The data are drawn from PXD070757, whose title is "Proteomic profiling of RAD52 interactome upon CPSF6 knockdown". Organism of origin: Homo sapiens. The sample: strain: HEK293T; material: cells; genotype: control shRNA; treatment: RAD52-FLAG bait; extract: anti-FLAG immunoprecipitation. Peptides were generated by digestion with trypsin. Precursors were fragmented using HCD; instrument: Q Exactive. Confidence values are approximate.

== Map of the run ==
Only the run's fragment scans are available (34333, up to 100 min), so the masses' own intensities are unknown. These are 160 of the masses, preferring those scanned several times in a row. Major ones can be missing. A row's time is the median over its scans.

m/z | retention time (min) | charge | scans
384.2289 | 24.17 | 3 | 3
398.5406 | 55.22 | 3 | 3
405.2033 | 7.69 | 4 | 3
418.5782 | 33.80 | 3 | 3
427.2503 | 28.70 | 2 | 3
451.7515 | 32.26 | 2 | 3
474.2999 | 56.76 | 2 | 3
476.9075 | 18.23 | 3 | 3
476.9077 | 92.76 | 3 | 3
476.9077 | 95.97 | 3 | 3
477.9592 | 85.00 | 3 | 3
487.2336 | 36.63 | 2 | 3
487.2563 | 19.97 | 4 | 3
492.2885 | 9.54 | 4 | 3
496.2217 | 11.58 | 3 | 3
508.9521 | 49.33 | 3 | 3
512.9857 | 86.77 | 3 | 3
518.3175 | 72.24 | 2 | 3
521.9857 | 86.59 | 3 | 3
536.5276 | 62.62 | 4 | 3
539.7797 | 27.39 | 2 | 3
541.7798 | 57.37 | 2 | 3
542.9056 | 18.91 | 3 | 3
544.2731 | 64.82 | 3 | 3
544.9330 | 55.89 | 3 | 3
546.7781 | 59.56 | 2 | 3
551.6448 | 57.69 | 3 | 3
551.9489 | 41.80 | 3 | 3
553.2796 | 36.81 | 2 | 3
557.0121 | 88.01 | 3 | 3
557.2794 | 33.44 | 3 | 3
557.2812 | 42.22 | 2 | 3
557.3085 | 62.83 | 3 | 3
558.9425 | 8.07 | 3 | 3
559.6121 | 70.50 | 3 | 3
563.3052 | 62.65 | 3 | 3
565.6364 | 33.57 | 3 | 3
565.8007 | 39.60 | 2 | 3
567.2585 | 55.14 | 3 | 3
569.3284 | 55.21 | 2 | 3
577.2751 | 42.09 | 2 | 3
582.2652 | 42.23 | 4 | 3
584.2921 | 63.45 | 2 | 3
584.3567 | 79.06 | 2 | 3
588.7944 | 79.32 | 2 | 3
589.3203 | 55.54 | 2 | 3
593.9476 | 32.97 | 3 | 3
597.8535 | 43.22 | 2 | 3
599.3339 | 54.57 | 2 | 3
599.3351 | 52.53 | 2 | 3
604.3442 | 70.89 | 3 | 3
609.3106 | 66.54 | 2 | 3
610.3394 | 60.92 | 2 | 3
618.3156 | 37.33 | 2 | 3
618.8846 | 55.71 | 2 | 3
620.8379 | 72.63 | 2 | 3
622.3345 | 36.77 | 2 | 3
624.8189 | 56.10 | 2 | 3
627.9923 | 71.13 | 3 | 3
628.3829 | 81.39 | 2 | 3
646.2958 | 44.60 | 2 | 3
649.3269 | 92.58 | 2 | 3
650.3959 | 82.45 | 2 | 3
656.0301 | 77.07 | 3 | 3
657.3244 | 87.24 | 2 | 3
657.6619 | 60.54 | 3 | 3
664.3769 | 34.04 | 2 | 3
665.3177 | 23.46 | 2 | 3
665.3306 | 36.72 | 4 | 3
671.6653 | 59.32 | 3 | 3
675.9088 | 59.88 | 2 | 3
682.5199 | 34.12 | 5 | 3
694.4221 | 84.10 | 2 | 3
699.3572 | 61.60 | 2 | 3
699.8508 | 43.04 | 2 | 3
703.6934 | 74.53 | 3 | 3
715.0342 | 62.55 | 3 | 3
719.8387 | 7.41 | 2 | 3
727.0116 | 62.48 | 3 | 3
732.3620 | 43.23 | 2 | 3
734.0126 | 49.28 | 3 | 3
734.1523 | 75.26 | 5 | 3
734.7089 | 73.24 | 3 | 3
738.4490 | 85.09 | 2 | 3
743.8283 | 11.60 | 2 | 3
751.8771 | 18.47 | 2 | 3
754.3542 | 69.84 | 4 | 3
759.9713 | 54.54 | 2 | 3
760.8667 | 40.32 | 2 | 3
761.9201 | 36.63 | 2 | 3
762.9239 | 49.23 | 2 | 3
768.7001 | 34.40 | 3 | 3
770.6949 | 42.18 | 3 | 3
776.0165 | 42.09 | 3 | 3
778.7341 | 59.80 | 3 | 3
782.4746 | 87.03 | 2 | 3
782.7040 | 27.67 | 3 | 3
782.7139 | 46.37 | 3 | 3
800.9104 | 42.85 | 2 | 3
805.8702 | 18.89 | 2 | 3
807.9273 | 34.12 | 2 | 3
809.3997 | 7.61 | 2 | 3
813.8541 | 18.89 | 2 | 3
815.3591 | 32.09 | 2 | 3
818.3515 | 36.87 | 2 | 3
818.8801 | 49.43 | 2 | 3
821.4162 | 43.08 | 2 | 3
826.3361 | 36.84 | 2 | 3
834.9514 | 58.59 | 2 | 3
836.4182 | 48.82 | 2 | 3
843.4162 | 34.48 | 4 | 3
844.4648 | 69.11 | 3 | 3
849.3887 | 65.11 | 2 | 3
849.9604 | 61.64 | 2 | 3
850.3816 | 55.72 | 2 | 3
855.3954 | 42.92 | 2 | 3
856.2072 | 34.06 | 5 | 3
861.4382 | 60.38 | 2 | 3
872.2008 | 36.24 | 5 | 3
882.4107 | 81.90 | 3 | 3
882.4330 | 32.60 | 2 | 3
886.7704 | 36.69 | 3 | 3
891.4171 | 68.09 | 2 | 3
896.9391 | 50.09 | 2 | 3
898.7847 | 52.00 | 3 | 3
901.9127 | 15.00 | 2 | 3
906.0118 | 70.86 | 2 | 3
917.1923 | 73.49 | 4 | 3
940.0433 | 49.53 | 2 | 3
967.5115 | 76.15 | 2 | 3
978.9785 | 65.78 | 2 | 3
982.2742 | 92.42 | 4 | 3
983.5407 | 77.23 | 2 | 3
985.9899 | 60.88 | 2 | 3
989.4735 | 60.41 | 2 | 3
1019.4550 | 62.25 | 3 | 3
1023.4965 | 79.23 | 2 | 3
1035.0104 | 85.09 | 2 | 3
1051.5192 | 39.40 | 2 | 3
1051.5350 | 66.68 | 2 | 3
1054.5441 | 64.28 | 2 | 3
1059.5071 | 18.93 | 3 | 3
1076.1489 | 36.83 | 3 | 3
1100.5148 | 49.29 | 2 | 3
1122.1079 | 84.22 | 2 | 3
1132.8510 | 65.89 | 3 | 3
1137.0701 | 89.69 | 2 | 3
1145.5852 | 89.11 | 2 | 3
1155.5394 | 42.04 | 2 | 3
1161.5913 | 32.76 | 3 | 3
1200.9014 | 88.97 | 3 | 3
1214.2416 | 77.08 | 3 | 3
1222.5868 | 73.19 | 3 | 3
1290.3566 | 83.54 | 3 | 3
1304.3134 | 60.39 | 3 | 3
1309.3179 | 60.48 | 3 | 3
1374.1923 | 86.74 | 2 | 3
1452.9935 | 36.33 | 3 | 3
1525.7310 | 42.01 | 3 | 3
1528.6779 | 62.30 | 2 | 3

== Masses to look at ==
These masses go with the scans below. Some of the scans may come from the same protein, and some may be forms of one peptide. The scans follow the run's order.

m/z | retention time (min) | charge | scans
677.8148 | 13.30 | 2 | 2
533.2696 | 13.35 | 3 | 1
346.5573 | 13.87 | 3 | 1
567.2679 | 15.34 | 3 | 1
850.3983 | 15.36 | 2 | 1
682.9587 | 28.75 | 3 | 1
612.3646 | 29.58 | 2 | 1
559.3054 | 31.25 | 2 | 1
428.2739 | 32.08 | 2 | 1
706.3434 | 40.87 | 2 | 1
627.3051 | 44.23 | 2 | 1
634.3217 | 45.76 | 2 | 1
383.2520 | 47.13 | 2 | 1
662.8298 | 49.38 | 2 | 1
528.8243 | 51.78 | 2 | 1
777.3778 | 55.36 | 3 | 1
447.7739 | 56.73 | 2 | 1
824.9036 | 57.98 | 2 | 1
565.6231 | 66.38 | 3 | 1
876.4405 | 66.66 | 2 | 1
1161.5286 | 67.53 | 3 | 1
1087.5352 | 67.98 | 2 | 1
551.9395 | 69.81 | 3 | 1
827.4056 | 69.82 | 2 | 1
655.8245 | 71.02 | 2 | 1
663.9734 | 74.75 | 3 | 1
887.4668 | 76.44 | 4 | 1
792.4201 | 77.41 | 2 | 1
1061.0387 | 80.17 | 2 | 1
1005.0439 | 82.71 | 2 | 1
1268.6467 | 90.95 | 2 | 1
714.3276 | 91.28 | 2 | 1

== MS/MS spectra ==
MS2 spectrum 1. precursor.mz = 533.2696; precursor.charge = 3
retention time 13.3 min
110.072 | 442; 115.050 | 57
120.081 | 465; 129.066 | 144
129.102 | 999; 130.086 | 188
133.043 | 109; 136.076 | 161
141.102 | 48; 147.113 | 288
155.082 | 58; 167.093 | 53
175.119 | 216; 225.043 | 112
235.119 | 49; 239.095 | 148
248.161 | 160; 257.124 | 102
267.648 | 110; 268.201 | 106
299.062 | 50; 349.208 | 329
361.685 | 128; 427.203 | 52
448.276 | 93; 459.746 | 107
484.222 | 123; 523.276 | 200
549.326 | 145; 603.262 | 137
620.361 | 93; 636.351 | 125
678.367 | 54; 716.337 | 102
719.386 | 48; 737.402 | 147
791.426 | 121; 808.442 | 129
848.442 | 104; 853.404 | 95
Sequence: KKGEC(cam)FGGGGATVTTK
How sure: 0.99
From: ATP-dependent DNA helicase Q4 (RECQL4, O94761)
Peak assignments: 147.11 = y1; 248.16 = y2; 349.21 = y3; 448.28 = y4; 549.33 = y5; 620.36 = y6; 791.43 = y9; 848.44 = y10; 129.10 = b2++; 130.09 = y1-NH3; 115.05 = internal GG; 129.07 = internal GA; 120.08 = imm F; 133.04 = imm C(cam)

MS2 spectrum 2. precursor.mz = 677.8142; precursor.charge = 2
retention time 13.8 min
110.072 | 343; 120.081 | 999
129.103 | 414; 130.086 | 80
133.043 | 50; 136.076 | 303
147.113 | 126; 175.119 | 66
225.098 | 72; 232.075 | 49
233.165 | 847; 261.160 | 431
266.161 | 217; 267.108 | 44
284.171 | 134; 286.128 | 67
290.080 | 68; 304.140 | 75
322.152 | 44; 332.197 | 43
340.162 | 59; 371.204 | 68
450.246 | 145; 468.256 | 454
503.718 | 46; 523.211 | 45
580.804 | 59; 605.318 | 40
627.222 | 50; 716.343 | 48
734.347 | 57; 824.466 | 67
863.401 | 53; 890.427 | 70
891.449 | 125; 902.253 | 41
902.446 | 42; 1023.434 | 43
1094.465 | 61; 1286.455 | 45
Sequence: LFAC(cam)EEHPSHK
How sure: 0.99
From: BAG family molecular chaperone regulator 5 (BAG5, Q9UL15)
Peak assignments: 147.11 = y1; 284.17 = y2; 371.20 = y3; 468.26 = y4; 605.32 = y5; 863.40 = y7; 1023.43 = y8; 1094.47 = y9; 261.16 = b2; 332.20 = b3; 129.10 = y1-H2O; 130.09 = y1-NH3; 266.16 = y2-H2O; 450.25 = y4-H2O; 716.34 = y6-H2O; 233.17 = a2; 225.10 = internal SH; 232.08 = internal AC(cam); 267.11 = internal EH; 290.08 = internal C(cam)E; 304.14 = internal HPS-H2O; 322.15 = internal HPS; 110.07 = imm H; 120.08 = imm F; 133.04 = imm C(cam)

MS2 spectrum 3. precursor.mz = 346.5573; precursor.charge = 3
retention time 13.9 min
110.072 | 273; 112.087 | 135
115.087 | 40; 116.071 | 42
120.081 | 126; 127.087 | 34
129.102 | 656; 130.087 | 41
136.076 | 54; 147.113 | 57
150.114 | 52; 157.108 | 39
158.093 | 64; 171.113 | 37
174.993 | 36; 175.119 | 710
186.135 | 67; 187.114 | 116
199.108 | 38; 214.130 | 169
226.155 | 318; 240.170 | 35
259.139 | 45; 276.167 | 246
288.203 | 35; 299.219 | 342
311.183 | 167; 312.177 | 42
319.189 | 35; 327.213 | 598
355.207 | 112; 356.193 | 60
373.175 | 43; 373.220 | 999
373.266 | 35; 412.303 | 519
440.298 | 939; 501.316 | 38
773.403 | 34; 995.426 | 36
Sequence: (cam)-RILPKPTR
How sure: 0.85
Other possibilities: another sequence or form (confidence 0.15)
From: Small ribosomal subunit protein eS7 (RPS7, P62081)
Peak assignments: 175.12 = y1; 276.17 = y2; 373.22 = y3; 187.11 = y3++; 501.32 = y4; 214.13 = b1; 327.21 = b2; 440.30 = b3; 157.11 = y1-H2O; 158.09 = y1-NH3; 259.14 = y2-NH3; 355.21 = y3-H2O; 356.19 = y3-NH3; 186.14 = a1; 299.22 = a2; 412.30 = a3; 171.11 = internal PT-CO; 199.11 = internal PT; 226.16 = internal PK; 112.09 = imm R-NH3

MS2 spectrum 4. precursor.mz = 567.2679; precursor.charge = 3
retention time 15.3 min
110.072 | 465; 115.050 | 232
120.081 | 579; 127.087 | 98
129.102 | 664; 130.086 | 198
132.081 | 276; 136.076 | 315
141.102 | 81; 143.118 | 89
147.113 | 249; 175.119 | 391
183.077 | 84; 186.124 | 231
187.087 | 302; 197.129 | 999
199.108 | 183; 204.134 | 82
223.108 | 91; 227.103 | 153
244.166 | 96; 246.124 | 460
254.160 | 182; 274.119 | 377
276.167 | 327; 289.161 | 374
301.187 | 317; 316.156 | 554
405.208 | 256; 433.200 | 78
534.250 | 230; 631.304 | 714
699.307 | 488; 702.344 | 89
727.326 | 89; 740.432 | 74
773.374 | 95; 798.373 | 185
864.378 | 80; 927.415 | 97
Sequence: RPSQDDVEAAPEETR
How sure: 0.99
From: ATP-dependent DNA helicase Q4 (RECQL4, O94761)
Peak assignments: 175.12 = y1; 276.17 = y2; 405.21 = y3; 534.25 = y4; 631.30 = y5; 316.16 = y5++; 702.34 = y6; 773.37 = y7; 254.16 = b2; 699.31 = b6; 798.37 = b7; 927.42 = b8

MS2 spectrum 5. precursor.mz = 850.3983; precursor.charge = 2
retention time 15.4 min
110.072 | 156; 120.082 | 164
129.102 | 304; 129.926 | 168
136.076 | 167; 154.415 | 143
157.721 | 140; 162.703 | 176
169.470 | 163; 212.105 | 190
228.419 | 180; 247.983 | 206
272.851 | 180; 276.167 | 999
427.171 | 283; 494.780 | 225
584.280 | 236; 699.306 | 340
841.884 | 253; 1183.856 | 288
Sequence: RPSQDDVEAAPEETR
How sure: 0.60
Other possibilities: another sequence or form (confidence 0.40)
From: ATP-dependent DNA helicase Q4 (RECQL4, O94761), if the peptide is right
Peak assignments: 276.17 = y2; 584.28 = b5; 699.31 = b6; 841.88 = precursor-NH3++

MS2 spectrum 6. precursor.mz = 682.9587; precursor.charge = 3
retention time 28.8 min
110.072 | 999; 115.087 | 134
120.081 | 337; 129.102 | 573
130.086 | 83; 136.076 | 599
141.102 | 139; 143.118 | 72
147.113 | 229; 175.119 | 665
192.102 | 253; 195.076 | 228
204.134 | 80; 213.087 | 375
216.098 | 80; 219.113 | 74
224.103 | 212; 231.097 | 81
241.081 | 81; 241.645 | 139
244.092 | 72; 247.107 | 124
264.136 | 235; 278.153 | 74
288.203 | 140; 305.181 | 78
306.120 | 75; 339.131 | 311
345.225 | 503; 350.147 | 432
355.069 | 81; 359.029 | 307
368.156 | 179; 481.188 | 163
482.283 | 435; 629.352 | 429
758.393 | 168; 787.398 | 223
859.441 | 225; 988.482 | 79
Sequence: ETHMMGNEEETEFHGLR
How sure: 0.99
From: Ribosomal oxygenase 2 (RIOX2, Q8IUF8)
Peak assignments: 175.12 = y1; 288.20 = y2; 345.23 = y3; 482.28 = y4; 241.65 = y4++; 629.35 = y5; 758.39 = y6; 859.44 = y7; 988.48 = y8; 231.10 = b2; 368.16 = b3; 213.09 = b2-H2O; 350.15 = b3-H2O; 481.19 = b4-H2O; 216.10 = internal NE-CO; 244.09 = internal NE; 110.07 = imm H; 120.08 = imm F

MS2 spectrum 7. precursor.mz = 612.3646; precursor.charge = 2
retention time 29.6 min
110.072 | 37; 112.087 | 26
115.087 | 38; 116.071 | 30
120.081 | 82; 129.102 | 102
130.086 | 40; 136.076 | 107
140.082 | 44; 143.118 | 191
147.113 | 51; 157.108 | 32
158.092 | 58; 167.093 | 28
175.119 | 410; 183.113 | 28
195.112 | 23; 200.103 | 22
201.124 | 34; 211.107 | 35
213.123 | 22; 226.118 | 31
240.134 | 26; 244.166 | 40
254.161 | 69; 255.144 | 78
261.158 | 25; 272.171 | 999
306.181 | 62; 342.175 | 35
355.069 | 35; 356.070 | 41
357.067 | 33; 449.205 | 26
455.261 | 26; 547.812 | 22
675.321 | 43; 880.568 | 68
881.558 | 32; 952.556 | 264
Sequence: AGAAAILIRDPR
How sure: 0.90
From: Iron-sulfur cluster assembly factor IBA57, mitochondrial (IBA57, Q5T440)
Peak assignments: 175.12 = y1; 272.17 = y2; 200.10 = b3; 342.18 = b5; 455.26 = b6; 952.56 = b10; 157.11 = y1-H2O; 158.09 = y1-NH3; 254.16 = y2-H2O; 255.14 = y2-NH3; 112.09 = imm R-NH3

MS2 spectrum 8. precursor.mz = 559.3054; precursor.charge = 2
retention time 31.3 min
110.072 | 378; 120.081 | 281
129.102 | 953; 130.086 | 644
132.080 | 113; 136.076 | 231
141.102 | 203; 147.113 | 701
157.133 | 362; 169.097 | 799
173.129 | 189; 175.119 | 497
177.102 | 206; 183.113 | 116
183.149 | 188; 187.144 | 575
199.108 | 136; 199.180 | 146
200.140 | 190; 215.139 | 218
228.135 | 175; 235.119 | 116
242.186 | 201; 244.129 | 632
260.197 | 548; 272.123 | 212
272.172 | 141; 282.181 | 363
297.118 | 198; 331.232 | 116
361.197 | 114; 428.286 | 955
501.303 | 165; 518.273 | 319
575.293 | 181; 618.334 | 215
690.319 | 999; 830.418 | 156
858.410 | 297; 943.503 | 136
Sequence: (cam)-DVFRDPALK
How sure: 0.70
Other possibilities: another sequence or form (confidence 0.30)
From: Large ribosomal subunit protein eL27 (RPL27, P61353), if the peptide is right
Peak assignments: 147.11 = y1; 260.20 = y2; 331.23 = y3; 428.29 = y4; 272.12 = b2; 575.29 = b4; 690.32 = b5; 858.41 = b7; 129.10 = y1-H2O; 130.09 = y1-NH3; 242.19 = y2-H2O; 244.13 = a2; 830.42 = a7; 141.10 = internal PA-CO; 169.10 = internal PA; 282.18 = internal PAL; 518.27 = internal VFRD; 120.08 = imm F

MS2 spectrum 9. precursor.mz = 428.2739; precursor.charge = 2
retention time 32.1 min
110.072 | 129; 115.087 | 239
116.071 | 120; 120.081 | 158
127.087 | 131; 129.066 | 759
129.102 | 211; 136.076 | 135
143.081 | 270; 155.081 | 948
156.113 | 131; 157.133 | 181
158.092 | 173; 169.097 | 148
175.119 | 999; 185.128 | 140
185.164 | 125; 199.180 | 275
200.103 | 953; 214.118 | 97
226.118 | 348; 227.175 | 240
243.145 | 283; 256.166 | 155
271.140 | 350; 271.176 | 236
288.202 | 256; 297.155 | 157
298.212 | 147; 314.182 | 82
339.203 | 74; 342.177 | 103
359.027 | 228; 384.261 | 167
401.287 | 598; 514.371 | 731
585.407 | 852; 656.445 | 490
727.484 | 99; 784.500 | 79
Relative to scan 7, the neutral mass is about 368.18 Da lighter. The peaks in common include scan 7's b3, b5 and y1.
Sequence: AGAAAILIR
How sure: 0.99
From: Iron-sulfur cluster assembly factor IBA57, mitochondrial (IBA57, Q5T440)
Peak assignments: 175.12 = y1; 288.20 = y2; 401.29 = y3; 514.37 = y4; 585.41 = y5; 656.45 = y6; 727.48 = y7; 784.50 = y8; 129.07 = b2; 200.10 = b3; 271.14 = b4; 342.18 = b5; 158.09 = y1-NH3; 271.18 = y2-NH3; 384.26 = y3-NH3; 243.15 = a4; 314.18 = a5; 115.09 = internal AA-CO; 143.08 = internal AA; 157.13 = internal AI-CO; 185.13 = internal AI; 199.18 = internal IL-CO; 214.12 = internal AAA; 227.18 = internal IL; 256.17 = internal AAI; 298.21 = internal AIL

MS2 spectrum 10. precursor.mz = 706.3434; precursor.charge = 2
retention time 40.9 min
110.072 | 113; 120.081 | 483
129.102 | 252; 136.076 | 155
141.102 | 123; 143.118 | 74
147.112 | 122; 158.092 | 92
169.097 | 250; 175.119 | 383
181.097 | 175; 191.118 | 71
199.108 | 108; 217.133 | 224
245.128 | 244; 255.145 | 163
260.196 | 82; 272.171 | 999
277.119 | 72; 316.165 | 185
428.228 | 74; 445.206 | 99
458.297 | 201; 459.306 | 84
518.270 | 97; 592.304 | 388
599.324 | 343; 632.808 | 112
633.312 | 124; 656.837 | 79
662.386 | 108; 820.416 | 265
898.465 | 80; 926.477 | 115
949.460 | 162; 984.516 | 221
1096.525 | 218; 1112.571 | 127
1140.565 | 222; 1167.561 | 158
Sequence: FPAFELDSSKRD
How sure: 0.99
From: LanC-like protein 2 (LANCL2, Q9NS86)
Peak assignments: 592.30 = y5; 820.42 = y7; 949.46 = y8; 1096.53 = y9; 1167.56 = y10; 632.81 = y11++; 245.13 = b2; 316.17 = b3; 217.13 = a2; 445.21 = internal PAFE; 120.08 = imm F; 633.31 = y11++ isotope

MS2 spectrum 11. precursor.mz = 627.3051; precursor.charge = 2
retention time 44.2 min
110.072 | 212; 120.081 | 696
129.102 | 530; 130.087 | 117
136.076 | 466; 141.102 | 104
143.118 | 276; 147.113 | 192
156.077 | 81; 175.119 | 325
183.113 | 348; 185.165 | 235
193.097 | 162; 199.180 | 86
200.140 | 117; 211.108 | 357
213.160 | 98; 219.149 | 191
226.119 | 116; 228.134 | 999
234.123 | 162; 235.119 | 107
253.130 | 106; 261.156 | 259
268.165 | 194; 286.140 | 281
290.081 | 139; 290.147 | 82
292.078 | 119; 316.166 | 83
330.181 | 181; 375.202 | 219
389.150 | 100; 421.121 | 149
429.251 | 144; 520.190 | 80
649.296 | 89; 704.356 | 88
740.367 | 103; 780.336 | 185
Sequence: INFVMC(cam)EVNK
How sure: 0.99
From: BAG family molecular chaperone regulator 5 (BAG5, Q9UL15)
Peak assignments: 147.11 = y1; 261.16 = y2; 649.30 = y5; 780.34 = y6; 228.13 = b2; 375.20 = b3; 129.10 = y1-H2O; 130.09 = y1-NH3; 211.11 = b2-NH3; 200.14 = a2; 389.15 = internal C(cam)EV; 421.12 = internal MC(cam)E; 520.19 = internal VMC(cam)E; 120.08 = imm F

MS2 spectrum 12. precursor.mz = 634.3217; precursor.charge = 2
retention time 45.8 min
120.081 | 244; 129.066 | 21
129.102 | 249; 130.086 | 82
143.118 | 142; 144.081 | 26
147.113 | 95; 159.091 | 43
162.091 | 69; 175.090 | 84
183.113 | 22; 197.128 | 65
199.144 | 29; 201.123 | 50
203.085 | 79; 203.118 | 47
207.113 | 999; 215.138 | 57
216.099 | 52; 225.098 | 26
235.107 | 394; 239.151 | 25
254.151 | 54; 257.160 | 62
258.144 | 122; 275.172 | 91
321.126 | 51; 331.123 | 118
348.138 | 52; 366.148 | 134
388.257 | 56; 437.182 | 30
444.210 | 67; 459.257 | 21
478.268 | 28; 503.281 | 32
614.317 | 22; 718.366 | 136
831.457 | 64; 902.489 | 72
Sequence: SFMALSQDIQK
How sure: 0.99
From: Caprin-1 (CAPRIN1, Q14444)
Peak assignments: 147.11 = y1; 275.17 = y2; 388.26 = y3; 503.28 = y4; 718.37 = y6; 831.46 = y7; 902.49 = y8; 235.11 = b2; 366.15 = b3; 437.18 = b4; 129.10 = y1-H2O; 130.09 = y1-NH3; 257.16 = y2-H2O; 258.14 = y2-NH3; 614.32 = y5-NH3; 348.14 = b3-H2O; 207.11 = a2; 175.09 = internal MA-CO; 183.11 = internal LS-H2O; 201.12 = internal LS; 203.09 = internal MA; 216.10 = internal SQ; 331.12 = internal SQD; 444.21 = internal LSQD; 120.08 = imm F

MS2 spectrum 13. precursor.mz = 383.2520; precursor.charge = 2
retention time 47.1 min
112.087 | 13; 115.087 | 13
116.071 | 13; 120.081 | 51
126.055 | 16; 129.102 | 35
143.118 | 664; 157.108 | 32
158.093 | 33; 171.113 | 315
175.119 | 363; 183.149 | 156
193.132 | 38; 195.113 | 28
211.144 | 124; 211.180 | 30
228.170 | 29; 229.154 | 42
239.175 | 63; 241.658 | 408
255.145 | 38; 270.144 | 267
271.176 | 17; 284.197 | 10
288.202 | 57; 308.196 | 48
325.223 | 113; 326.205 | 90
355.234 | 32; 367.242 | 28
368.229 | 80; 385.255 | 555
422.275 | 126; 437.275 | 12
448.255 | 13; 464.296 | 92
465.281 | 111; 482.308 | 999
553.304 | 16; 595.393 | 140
Sequence: GLLPPLR
How sure: 0.65
Other possibilities: GILPPLR (confidence 0.30)
From: RNA-binding protein 42 (RBM42, Q9BTD8) (or a close relative)
Peak assignments for the leading candidate: 175.12 = y1; 288.20 = y2; 385.26 = y3; 482.31 = y4; 241.66 = y4++; 595.39 = y5; 171.11 = b2; 284.20 = b3; 157.11 = y1-H2O; 158.09 = y1-NH3; 271.18 = y2-NH3; 367.24 = y3-H2O; 368.23 = y3-NH3; 464.30 = y4-H2O; 465.28 = y4-NH3; 143.12 = a2; 183.15 = internal LP-CO; 195.11 = internal PP; 211.14 = internal LP; 308.20 = internal LPP; 112.09 = imm R-NH3

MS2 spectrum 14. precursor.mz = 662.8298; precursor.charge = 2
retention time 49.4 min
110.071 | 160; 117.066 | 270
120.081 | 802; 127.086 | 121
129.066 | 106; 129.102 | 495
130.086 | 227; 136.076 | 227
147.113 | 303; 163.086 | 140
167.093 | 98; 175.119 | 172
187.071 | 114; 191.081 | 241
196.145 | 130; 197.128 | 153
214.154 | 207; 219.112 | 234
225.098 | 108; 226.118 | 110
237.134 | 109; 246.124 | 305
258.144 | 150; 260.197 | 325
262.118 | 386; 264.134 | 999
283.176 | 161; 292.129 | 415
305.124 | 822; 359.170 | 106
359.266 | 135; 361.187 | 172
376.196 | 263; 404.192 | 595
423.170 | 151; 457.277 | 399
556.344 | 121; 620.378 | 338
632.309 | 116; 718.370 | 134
Sequence: (cam)-SFMALSQDIQK
How sure: 0.35
Other possibilities: another sequence or form (confidence 0.65)
From: Caprin-1 (CAPRIN1, Q14444), if the peptide is right
Peak assignments: 147.11 = y1; 718.37 = y6; 292.13 = b2; 423.17 = b3; 129.10 = y1-H2O; 130.09 = y1-NH3; 258.14 = y2-NH3; 117.07 = a1; 264.13 = a2; 120.08 = imm F

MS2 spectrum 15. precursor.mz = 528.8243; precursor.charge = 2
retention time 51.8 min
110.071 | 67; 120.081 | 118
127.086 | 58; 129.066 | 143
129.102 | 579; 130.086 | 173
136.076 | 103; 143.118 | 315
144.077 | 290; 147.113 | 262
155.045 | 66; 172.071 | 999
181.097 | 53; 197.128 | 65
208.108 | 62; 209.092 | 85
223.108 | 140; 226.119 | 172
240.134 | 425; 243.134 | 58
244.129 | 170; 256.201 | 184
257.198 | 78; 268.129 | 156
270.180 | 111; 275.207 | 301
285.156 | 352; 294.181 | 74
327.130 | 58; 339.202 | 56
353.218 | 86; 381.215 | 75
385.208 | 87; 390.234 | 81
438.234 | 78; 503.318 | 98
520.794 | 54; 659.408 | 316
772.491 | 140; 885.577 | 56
Sequence: (carb)-QILGVIDKK
How sure: 0.70
Other possibilities: another sequence or form (confidence 0.30)
From: Caprin-1 (CAPRIN1, Q14444), if the peptide is right
Peak assignments: 147.11 = y1; 275.21 = y2; 390.23 = y3; 503.32 = y4; 659.41 = y6; 772.49 = y7; 885.58 = y8; 172.07 = b1; 285.16 = b2; 129.10 = y1-H2O; 130.09 = y1-NH3; 257.20 = y2-H2O; 268.13 = b2-NH3; 381.22 = b3-NH3; 438.23 = b4-NH3; 144.08 = a1; 244.13 = internal DK; 270.18 = internal LGV; 385.21 = internal GVID

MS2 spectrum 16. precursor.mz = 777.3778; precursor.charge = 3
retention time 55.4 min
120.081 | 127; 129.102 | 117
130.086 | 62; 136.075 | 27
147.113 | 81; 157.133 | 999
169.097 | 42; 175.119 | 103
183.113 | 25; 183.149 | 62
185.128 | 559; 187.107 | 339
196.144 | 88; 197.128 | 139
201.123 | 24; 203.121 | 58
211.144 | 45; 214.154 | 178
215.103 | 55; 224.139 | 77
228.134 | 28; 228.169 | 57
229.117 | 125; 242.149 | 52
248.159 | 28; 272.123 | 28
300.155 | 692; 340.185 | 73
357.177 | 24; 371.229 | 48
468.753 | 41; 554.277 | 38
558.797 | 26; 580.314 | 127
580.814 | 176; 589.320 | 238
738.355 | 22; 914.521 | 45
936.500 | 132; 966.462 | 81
Sequence: ALDVGSGSGILTACFARM(ox)VGCTGK
How sure: 0.35
Other possibilities: another sequence or form (confidence 0.65)
From: Protein-L-isoaspartate(D-aspartate) O-methyltransferase (PCMT1, P22061), if the peptide is right
Peak assignments: 147.11 = y1; 966.46 = y20++; 185.13 = b2; 300.16 = b3; 129.10 = y1-H2O; 130.09 = y1-NH3; 187.11 = y2-NH3; 157.13 = a2; 201.12 = internal LD-CO; 215.10 = internal DV; 229.12 = internal LD; 272.12 = internal DVG; 371.23 = internal SGIL; 120.08 = imm F

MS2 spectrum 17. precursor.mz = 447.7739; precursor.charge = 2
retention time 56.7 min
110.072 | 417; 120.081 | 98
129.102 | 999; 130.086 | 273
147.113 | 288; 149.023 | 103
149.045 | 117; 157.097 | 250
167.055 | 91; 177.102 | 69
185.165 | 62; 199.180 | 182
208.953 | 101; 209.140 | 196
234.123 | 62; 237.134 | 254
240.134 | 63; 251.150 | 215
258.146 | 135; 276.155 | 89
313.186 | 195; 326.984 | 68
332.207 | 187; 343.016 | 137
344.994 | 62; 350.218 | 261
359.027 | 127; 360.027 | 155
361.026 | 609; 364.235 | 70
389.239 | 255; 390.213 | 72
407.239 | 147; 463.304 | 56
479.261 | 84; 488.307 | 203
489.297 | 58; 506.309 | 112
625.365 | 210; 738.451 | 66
Sequence: (carb)-IIHVLEK
How sure: 0.90
From: BAG family molecular chaperone regulator 4 (BAG4, O95429)
Peak assignments: 147.11 = y1; 276.16 = y2; 389.24 = y3; 488.31 = y4; 625.37 = y5; 313.19 = y5++; 738.45 = y6; 157.10 = b1; 407.24 = b3; 506.31 = b4; 130.09 = y1-NH3; 258.15 = y2-H2O; 129.10 = a1; 209.14 = internal HV-CO; 237.13 = internal HV; 251.15 = internal IH; 350.22 = internal IHV; 463.30 = internal IHVL; 479.26 = internal HVLE; 110.07 = imm H

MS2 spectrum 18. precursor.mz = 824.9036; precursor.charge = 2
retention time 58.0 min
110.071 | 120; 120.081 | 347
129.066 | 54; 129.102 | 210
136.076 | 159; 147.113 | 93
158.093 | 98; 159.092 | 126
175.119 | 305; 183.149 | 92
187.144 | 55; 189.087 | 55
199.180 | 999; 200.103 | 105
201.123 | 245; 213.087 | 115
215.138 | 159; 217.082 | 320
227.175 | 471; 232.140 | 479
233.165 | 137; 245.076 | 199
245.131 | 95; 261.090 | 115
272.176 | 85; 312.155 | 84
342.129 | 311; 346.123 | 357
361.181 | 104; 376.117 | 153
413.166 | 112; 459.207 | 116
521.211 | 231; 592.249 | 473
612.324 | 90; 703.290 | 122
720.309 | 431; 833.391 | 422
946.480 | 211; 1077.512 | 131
Sequence: ILTDEMLLQAC(cam)EGR
How sure: 0.99
From: G patch domain-containing protein 4 (GPATCH4, Q5T3I0)
Peak assignments: 175.12 = y1; 232.14 = y2; 361.18 = y3; 521.21 = y4; 592.25 = y5; 720.31 = y6; 833.39 = y7; 946.48 = y8; 1077.51 = y9; 227.18 = b2; 158.09 = y1-NH3; 703.29 = y6-NH3; 199.18 = a2; 187.14 = internal LT-CO; 189.09 = internal TD-CO; 200.10 = internal QA; 215.14 = internal LT; 217.08 = internal TD; 245.08 = internal DE; 245.13 = internal ML; 261.09 = internal EM; 346.12 = internal TDE; 376.12 = internal DEM; 459.21 = internal LTDE

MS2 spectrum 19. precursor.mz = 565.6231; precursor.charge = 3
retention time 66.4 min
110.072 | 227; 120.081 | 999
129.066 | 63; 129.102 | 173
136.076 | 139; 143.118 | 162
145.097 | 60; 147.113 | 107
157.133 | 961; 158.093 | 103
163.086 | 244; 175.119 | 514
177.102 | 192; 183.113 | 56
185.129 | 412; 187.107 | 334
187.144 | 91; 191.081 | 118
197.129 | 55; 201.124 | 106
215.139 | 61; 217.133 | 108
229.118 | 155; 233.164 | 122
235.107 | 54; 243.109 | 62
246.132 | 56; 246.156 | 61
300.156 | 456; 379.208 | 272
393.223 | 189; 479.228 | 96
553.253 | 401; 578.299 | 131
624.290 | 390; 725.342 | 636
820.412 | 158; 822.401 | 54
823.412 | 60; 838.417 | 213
Sequence: ALDVGSGSGILTAC(cam)FAR
How sure: 0.99
From: Protein-L-isoaspartate(D-aspartate) O-methyltransferase (PCMT1, P22061)
Peak assignments: 175.12 = y1; 246.16 = y2; 393.22 = y3; 553.25 = y4; 624.29 = y5; 725.34 = y6; 838.42 = y7; 185.13 = b2; 300.16 = b3; 158.09 = y1-NH3; 820.41 = y7-H2O; 157.13 = a2; 187.14 = internal LT-CO; 197.13 = internal LT-H2O; 201.12 = internal LD-CO; 215.14 = internal LT; 229.12 = internal LD; 120.08 = imm F

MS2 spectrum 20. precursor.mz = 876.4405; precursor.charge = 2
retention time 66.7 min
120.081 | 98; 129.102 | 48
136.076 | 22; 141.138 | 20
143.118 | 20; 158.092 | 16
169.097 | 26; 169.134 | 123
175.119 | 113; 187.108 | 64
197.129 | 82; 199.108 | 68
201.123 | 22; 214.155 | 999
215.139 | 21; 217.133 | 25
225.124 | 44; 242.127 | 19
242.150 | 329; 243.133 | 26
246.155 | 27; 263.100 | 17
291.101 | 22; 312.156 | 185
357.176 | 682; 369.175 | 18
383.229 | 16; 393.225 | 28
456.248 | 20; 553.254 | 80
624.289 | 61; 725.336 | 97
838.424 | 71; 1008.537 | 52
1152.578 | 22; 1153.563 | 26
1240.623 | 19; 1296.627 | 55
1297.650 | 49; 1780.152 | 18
Compared with scan 19, this peptide measures about 57.02 Da heavier. Recurring here: that scan's y1, y2, y3, y4, y5, y6 and y7. Shifted by that mass: scan 19's b2 to 242.15, b3 to 357.18.
Sequence: (cam)-ALDVGSGSGILTAC(cam)FAR
How sure: 0.75
Other possibilities: another sequence or form (confidence 0.25)
From: Protein-L-isoaspartate(D-aspartate) O-methyltransferase (PCMT1, P22061), if the peptide is right
Peak assignments: 175.12 = y1; 246.16 = y2; 393.23 = y3; 553.25 = y4; 624.29 = y5; 725.34 = y6; 838.42 = y7; 1008.54 = y9; 1152.58 = y11; 1296.63 = y13; 242.15 = b2; 357.18 = b3; 456.25 = b4; 158.09 = y1-NH3; 214.16 = a2; 197.13 = internal LT-H2O; 215.14 = internal LT; 120.08 = imm F

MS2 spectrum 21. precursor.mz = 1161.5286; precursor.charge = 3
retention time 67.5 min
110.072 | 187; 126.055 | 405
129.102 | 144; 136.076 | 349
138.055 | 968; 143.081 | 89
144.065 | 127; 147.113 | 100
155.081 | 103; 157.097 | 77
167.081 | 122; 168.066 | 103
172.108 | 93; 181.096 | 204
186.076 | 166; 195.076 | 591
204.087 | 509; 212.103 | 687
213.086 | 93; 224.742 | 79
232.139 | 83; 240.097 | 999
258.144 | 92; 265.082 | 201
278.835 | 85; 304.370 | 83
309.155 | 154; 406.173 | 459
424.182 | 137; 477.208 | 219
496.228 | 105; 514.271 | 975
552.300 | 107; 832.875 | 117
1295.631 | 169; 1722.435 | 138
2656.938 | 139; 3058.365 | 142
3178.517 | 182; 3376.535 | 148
Sequence: none found

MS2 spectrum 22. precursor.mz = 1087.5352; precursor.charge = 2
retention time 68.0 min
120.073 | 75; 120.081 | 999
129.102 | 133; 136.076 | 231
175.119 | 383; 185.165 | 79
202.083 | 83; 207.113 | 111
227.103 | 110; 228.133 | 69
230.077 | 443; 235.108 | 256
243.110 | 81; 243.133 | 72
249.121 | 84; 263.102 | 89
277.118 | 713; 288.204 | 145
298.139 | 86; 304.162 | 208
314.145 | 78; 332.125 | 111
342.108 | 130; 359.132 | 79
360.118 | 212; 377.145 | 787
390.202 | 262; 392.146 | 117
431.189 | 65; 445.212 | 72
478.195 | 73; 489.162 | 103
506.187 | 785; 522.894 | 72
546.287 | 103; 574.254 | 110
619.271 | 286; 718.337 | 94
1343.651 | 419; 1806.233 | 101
Sequence: NDFEIVLPENAEKELEER
How sure: 0.99
From: Cell division cycle 5-like protein (CDC5L, Q99459)
Peak assignments: 175.12 = y1; 304.16 = y2; 546.29 = y4; 1343.65 = y11; 230.08 = b2; 377.15 = b3; 506.19 = b4; 619.27 = b5; 718.34 = b6; 359.13 = b3-H2O; 360.12 = b3-NH3; 489.16 = b4-NH3; 202.08 = a2; 478.20 = a4; 227.10 = internal PE; 235.11 = internal DF-CO; 243.13 = internal EI; 249.12 = internal FE-CO; 263.10 = internal DF; 277.12 = internal FE; 390.20 = internal FEI; 392.15 = internal DFE; 120.08 = imm F

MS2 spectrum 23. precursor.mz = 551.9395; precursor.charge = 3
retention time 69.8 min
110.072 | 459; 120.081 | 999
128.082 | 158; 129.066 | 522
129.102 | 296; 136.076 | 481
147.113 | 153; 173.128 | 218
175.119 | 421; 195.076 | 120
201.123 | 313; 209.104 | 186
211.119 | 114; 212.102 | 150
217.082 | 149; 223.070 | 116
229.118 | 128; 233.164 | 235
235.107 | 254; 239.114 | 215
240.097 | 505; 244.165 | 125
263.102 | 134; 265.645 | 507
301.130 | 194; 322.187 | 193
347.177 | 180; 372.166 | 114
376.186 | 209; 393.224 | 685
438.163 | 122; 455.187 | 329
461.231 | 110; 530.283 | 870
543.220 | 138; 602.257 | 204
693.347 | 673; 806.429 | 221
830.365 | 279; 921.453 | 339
Sequence: QQTDFLDIYHAFR
How sure: 0.99
From: LETM1 domain-containing protein 1 (LETMD1, Q6P1Q0)
Peak assignments: 175.12 = y1; 322.19 = y2; 393.22 = y3; 530.28 = y4; 265.65 = y4++; 693.35 = y5; 347.18 = y5++; 806.43 = y6; 921.45 = y7; 461.23 = y7++; 239.11 = b2-H2O; 240.10 = b2-NH3; 455.19 = b4-H2O; 602.26 = b5-H2O; 830.37 = b7-H2O; 201.12 = internal LD-CO; 209.10 = internal HA; 217.08 = internal TD; 229.12 = internal LD; 235.11 = internal DF-CO; 263.10 = internal DF; 301.13 = internal YH; 372.17 = internal YHA; 376.19 = internal DFL; 110.07 = imm H; 120.08 = imm F; 136.08 = imm Y

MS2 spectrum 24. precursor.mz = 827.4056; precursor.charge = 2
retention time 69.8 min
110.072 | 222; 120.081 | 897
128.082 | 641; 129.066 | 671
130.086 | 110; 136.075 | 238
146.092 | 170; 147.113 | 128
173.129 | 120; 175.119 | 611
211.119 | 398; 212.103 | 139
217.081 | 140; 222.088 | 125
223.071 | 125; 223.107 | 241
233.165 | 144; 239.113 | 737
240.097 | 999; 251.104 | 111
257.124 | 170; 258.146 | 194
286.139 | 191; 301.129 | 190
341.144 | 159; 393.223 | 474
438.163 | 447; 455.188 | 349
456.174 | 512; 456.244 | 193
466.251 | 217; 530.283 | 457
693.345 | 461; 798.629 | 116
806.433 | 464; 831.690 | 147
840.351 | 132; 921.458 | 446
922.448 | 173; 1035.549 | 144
Same neutral mass as scan 23, in a different charge state and at about the same time. The peaks in common include that scan's y1, y3, y4, y5, y6 and y7.
Sequence: QQTDFLDIYHAFR
How sure: 0.99
From: LETM1 domain-containing protein 1 (LETMD1, Q6P1Q0)
Peak assignments: 175.12 = y1; 393.22 = y3; 530.28 = y4; 693.35 = y5; 806.43 = y6; 921.46 = y7; 257.12 = b2; 239.11 = b2-H2O; 240.10 = b2-NH3; 341.14 = b3-NH3; 455.19 = b4-H2O; 456.17 = b4-NH3; 217.08 = internal TD; 301.13 = internal YH; 110.07 = imm H; 120.08 = imm F; 136.08 = imm Y

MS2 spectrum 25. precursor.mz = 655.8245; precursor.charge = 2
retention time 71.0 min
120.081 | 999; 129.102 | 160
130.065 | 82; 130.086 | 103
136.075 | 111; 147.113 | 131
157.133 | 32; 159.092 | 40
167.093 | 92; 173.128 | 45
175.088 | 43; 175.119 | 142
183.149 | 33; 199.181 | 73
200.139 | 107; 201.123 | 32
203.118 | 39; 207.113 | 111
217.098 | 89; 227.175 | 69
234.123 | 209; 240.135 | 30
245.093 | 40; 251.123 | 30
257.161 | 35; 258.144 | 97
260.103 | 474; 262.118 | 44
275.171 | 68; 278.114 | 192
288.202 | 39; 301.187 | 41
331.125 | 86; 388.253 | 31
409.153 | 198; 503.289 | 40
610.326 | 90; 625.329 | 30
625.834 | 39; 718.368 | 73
Compared with scan 12, this peptide measures about 43.01 Da heavier. Recurring here: that scan's y1, y2, y3, y4 and y6. Shifted by that mass: that scan's b2 to 278.11, b3 to 409.15.
Sequence: (carb)-SFMALSQDIQK
How sure: 0.90
From: Caprin-1 (CAPRIN1, Q14444)
Peak assignments: 147.11 = y1; 275.17 = y2; 388.25 = y3; 503.29 = y4; 718.37 = y6; 278.11 = b2; 409.15 = b3; 129.10 = y1-H2O; 130.09 = y1-NH3; 257.16 = y2-H2O; 258.14 = y2-NH3; 260.10 = b2-H2O; 173.13 = internal LS-CO; 201.12 = internal LS; 331.13 = internal SQD; 120.08 = imm F

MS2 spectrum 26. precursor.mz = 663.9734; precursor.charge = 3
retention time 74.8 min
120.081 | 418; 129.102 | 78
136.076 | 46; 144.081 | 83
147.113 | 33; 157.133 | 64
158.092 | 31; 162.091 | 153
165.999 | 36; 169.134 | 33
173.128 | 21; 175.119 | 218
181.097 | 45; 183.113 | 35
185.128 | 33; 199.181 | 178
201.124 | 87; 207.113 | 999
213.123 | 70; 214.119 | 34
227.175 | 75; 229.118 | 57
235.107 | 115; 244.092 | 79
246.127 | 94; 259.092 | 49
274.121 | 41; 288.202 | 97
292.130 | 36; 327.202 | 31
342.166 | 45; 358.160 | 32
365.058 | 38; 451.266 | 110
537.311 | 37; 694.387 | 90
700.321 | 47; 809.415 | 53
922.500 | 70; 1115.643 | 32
Sequence: not identified

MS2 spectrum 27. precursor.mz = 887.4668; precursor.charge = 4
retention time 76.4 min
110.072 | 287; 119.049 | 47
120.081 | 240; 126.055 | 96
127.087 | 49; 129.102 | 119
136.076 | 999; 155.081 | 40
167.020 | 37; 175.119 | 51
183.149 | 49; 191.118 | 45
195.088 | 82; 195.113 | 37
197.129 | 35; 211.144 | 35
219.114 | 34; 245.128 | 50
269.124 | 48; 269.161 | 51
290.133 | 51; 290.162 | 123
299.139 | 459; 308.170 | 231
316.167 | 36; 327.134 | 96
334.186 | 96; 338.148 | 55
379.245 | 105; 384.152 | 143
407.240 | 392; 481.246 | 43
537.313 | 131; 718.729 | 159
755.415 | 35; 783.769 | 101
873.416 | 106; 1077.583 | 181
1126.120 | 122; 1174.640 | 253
Sequence: YYGPGGGDVPVHPPPPLYPLR(me)PEPPQPPISWR
How sure: 0.30
Other possibilities: another sequence or form (confidence 0.70)
From: BAG family molecular chaperone regulator 4 (BAG4, O95429), if the peptide is right
Peak assignments: 175.12 = y1; 755.42 = y6; 1077.58 = y9; 718.73 = y18+++; 1126.12 = y19++; 1174.64 = y20++; 327.13 = b2; 384.15 = b3; 299.14 = a2; 127.09 = internal GP-CO; 155.08 = internal GP; 183.15 = internal PL-CO; 195.11 = internal PP; 197.13 = internal VP; 211.14 = internal PL; 269.12 = internal GPGG; 334.19 = internal PVH; 110.07 = imm H; 136.08 = imm Y

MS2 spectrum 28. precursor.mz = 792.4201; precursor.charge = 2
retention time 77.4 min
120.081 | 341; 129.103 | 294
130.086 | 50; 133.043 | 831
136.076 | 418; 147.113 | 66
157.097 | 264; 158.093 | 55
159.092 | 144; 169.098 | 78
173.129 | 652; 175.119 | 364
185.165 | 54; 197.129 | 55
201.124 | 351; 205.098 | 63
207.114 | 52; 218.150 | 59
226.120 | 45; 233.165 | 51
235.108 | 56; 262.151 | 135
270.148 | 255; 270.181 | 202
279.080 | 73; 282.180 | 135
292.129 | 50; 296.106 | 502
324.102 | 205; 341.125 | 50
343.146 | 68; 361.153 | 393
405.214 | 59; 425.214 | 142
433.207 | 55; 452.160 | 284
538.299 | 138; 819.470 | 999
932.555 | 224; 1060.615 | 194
Sequence: SLC(cam)YQLPALLYSR
How sure: 0.90
From: ATP-dependent DNA helicase Q4 (RECQL4, O94761)
Peak assignments: 175.12 = y1; 262.15 = y2; 425.21 = y3; 538.30 = y4; 819.47 = y7; 932.56 = y8; 1060.62 = y9; 201.12 = b2; 361.15 = b3; 158.09 = y1-NH3; 343.15 = b3-H2O; 173.13 = a2; 169.10 = internal PA; 282.18 = internal LPA; 292.13 = internal YQ; 296.11 = internal C(cam)Y-CO; 324.10 = internal C(cam)Y; 405.21 = internal YQL; 452.16 = internal C(cam)YQ; 133.04 = imm C(cam); 136.08 = imm Y

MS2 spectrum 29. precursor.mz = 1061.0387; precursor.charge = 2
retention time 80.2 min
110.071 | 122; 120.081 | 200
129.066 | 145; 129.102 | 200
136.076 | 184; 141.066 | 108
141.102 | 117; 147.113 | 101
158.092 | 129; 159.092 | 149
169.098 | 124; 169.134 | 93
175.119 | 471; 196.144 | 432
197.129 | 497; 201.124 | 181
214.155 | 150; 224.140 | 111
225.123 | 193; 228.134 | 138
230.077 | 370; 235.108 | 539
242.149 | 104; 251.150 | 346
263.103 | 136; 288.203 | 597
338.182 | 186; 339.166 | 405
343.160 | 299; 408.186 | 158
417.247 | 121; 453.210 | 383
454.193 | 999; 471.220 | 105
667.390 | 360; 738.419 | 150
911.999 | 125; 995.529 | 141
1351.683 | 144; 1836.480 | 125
Sequence: QLNDLWDQIEQAHLELR
How sure: 0.99
From: Cell division cycle 5-like protein (CDC5L, Q99459)
Peak assignments: 175.12 = y1; 288.20 = y2; 417.25 = y3; 667.39 = y5; 738.42 = y6; 995.53 = y8; 1351.68 = y11; 242.15 = b2; 471.22 = b4; 158.09 = y1-NH3; 224.14 = b2-H2O; 225.12 = b2-NH3; 338.18 = b3-H2O; 339.17 = b3-NH3; 453.21 = b4-H2O; 454.19 = b4-NH3; 214.16 = a2; 228.13 = internal LN; 230.08 = internal ND; 251.15 = internal HL; 343.16 = internal LND; 110.07 = imm H; 159.09 = imm W

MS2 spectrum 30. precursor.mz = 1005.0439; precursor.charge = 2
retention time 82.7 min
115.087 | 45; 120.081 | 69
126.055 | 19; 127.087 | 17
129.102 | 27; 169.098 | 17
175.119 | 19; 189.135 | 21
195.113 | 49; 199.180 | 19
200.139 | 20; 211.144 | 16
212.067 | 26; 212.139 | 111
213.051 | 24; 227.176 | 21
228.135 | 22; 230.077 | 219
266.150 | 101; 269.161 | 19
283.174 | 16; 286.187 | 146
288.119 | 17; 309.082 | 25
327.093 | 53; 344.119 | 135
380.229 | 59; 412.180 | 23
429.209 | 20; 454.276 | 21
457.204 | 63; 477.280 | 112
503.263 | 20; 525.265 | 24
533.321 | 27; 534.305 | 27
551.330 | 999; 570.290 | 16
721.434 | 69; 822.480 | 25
Sequence: ISRPPTSVGHYKM(ox)VKHR
How sure: 0.60
Other possibilities: another sequence or form (confidence 0.40)
From: Beta-1,4-galactosyltransferase 3 (B4GALT3, O60512), if the peptide is right
Peak assignments: 175.12 = y1; 454.28 = b4; 551.33 = b5; 533.32 = b5-H2O; 534.31 = b5-NH3

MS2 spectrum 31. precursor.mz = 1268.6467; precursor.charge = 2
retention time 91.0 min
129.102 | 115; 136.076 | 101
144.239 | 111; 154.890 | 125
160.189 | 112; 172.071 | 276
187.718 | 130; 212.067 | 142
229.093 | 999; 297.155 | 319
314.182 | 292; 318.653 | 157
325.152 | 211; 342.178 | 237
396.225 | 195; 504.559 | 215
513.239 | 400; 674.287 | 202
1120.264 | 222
Sequence: (carb)-QGLNGVPILSEEELSLLDEFYK
How sure: 0.35
Other possibilities: another sequence or form (confidence 0.65)
From: Caprin-1 (CAPRIN1, Q14444), if the peptide is right
Peak assignments: 172.07 = b1; 229.09 = b2; 342.18 = b3; 513.24 = b5; 129.10 = y1-H2O; 212.07 = b2-NH3; 325.15 = b3-NH3; 314.18 = a3; 136.08 = imm Y

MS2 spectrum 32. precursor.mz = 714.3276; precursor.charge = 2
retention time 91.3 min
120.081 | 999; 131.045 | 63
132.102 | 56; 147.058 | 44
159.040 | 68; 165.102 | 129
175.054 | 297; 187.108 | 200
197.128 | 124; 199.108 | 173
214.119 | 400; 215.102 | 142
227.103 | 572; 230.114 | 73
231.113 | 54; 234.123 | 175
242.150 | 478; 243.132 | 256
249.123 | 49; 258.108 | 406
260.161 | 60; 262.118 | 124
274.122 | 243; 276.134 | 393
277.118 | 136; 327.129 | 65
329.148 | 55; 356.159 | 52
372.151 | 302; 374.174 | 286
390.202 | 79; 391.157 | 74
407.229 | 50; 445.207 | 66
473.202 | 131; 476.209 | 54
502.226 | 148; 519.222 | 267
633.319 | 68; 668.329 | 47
Sequence: (carb)-DVNFEFPEFQL
How sure: 0.85
Other possibilities: another sequence or form (confidence 0.15)
From: Small ribosomal subunit protein eS7 (RPS7, P62081)
Peak assignments: 132.10 = y1; 260.16 = y2; 407.23 = y3; 633.32 = y5; 159.04 = b1; 258.11 = b2; 372.15 = b3; 519.22 = b4; 242.15 = y2-H2O; 243.13 = y2-NH3; 390.20 = y3-NH3; 131.05 = a1; 230.11 = a2; 502.23 = internal PEFQ; 120.08 = imm F

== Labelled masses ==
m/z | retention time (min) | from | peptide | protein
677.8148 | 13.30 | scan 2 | LFAC(cam)EEHPSHK | BAG5
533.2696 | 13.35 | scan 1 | KKGEC(cam)FGGGGATVTTK | RECQL4
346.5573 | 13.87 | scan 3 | (cam)-RILPKPTR | RPS7
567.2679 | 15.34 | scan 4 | RPSQDDVEAAPEETR | RECQL4
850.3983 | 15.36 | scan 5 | RPSQDDVEAAPEETR (uncertain) | RECQL4, if the peptide is right
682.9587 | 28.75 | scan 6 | ETHMMGNEEETEFHGLR | RIOX2
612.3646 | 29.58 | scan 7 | AGAAAILIRDPR | IBA57
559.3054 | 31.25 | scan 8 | (cam)-DVFRDPALK (uncertain) | RPL27, if the peptide is right
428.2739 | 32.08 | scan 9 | AGAAAILIR | IBA57
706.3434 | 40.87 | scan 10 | FPAFELDSSKRD | LANCL2
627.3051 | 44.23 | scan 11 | INFVMC(cam)EVNK | BAG5
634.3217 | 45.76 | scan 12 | SFMALSQDIQK | CAPRIN1
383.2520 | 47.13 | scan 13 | GLLPPLR (I or L uncertain) | RBM42 (or a close relative)
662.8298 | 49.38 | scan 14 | (cam)-SFMALSQDIQK (only a guess) | CAPRIN1, if the peptide is right
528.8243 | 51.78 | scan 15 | (carb)-QILGVIDKK (uncertain) | CAPRIN1, if the peptide is right
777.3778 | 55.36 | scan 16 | ALDVGSGSGILTACFARM(ox)VGCTGK (only a guess) | PCMT1, if the peptide is right
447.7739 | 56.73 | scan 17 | (carb)-IIHVLEK | BAG4
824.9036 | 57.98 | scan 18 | ILTDEMLLQAC(cam)EGR | GPATCH4
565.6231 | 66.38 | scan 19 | ALDVGSGSGILTAC(cam)FAR | PCMT1
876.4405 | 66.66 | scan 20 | (cam)-ALDVGSGSGILTAC(cam)FAR (uncertain) | PCMT1, if the peptide is right
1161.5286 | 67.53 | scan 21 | no label | -
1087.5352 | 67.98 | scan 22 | NDFEIVLPENAEKELEER | CDC5L
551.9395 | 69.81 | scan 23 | QQTDFLDIYHAFR | LETMD1
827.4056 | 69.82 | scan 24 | QQTDFLDIYHAFR | LETMD1
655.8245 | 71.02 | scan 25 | (carb)-SFMALSQDIQK | CAPRIN1
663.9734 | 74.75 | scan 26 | no label | -
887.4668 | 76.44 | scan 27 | YYGPGGGDVPVHPPPPLYPLR(me)PEPPQPPISWR (only a guess) | BAG4, if the peptide is right
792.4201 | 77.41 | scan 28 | SLC(cam)YQLPALLYSR | RECQL4
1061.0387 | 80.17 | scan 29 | QLNDLWDQIEQAHLELR | CDC5L
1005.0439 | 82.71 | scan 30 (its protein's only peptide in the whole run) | ISRPPTSVGHYKM(ox)VKHR (uncertain) | B4GALT3, if the peptide is right (rests on one peptide)
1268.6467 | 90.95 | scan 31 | (carb)-QGLNGVPILSEEELSLLDEFYK (only a guess) | CAPRIN1, if the peptide is right
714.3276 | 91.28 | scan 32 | (carb)-DVNFEFPEFQL | RPS7

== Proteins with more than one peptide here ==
- Scans 1, 4 and 28: 3 peptides of ATP-dependent DNA helicase Q4 (RECQL4, O94761). These scans cover residues 25-39, 385-400 and 509-521 of its 1208 residues. Scan 5 may belong here too.
- Scans 2 and 11: 2 peptides of BAG family molecular chaperone regulator 5 (BAG5, Q9UL15). These scans cover residues 186-195 and 357-367 of its 447 residues.
- Scans 3 and 32: 2 peptides of Small ribosomal subunit protein eS7 (RPS7, P62081). These scans cover residues 99-106 and 184-194 of its 194 residues.
- Scans 7 and 9: 2 peptides of Iron-sulfur cluster assembly factor IBA57, mitochondrial (IBA57, Q5T440). These scans cover residues 179-190 of its 356 residues.
- Scans 22 and 29: 2 peptides of Cell division cycle 5-like protein (CDC5L, Q99459). These scans cover residues 488-505 and 734-750 of its 802 residues.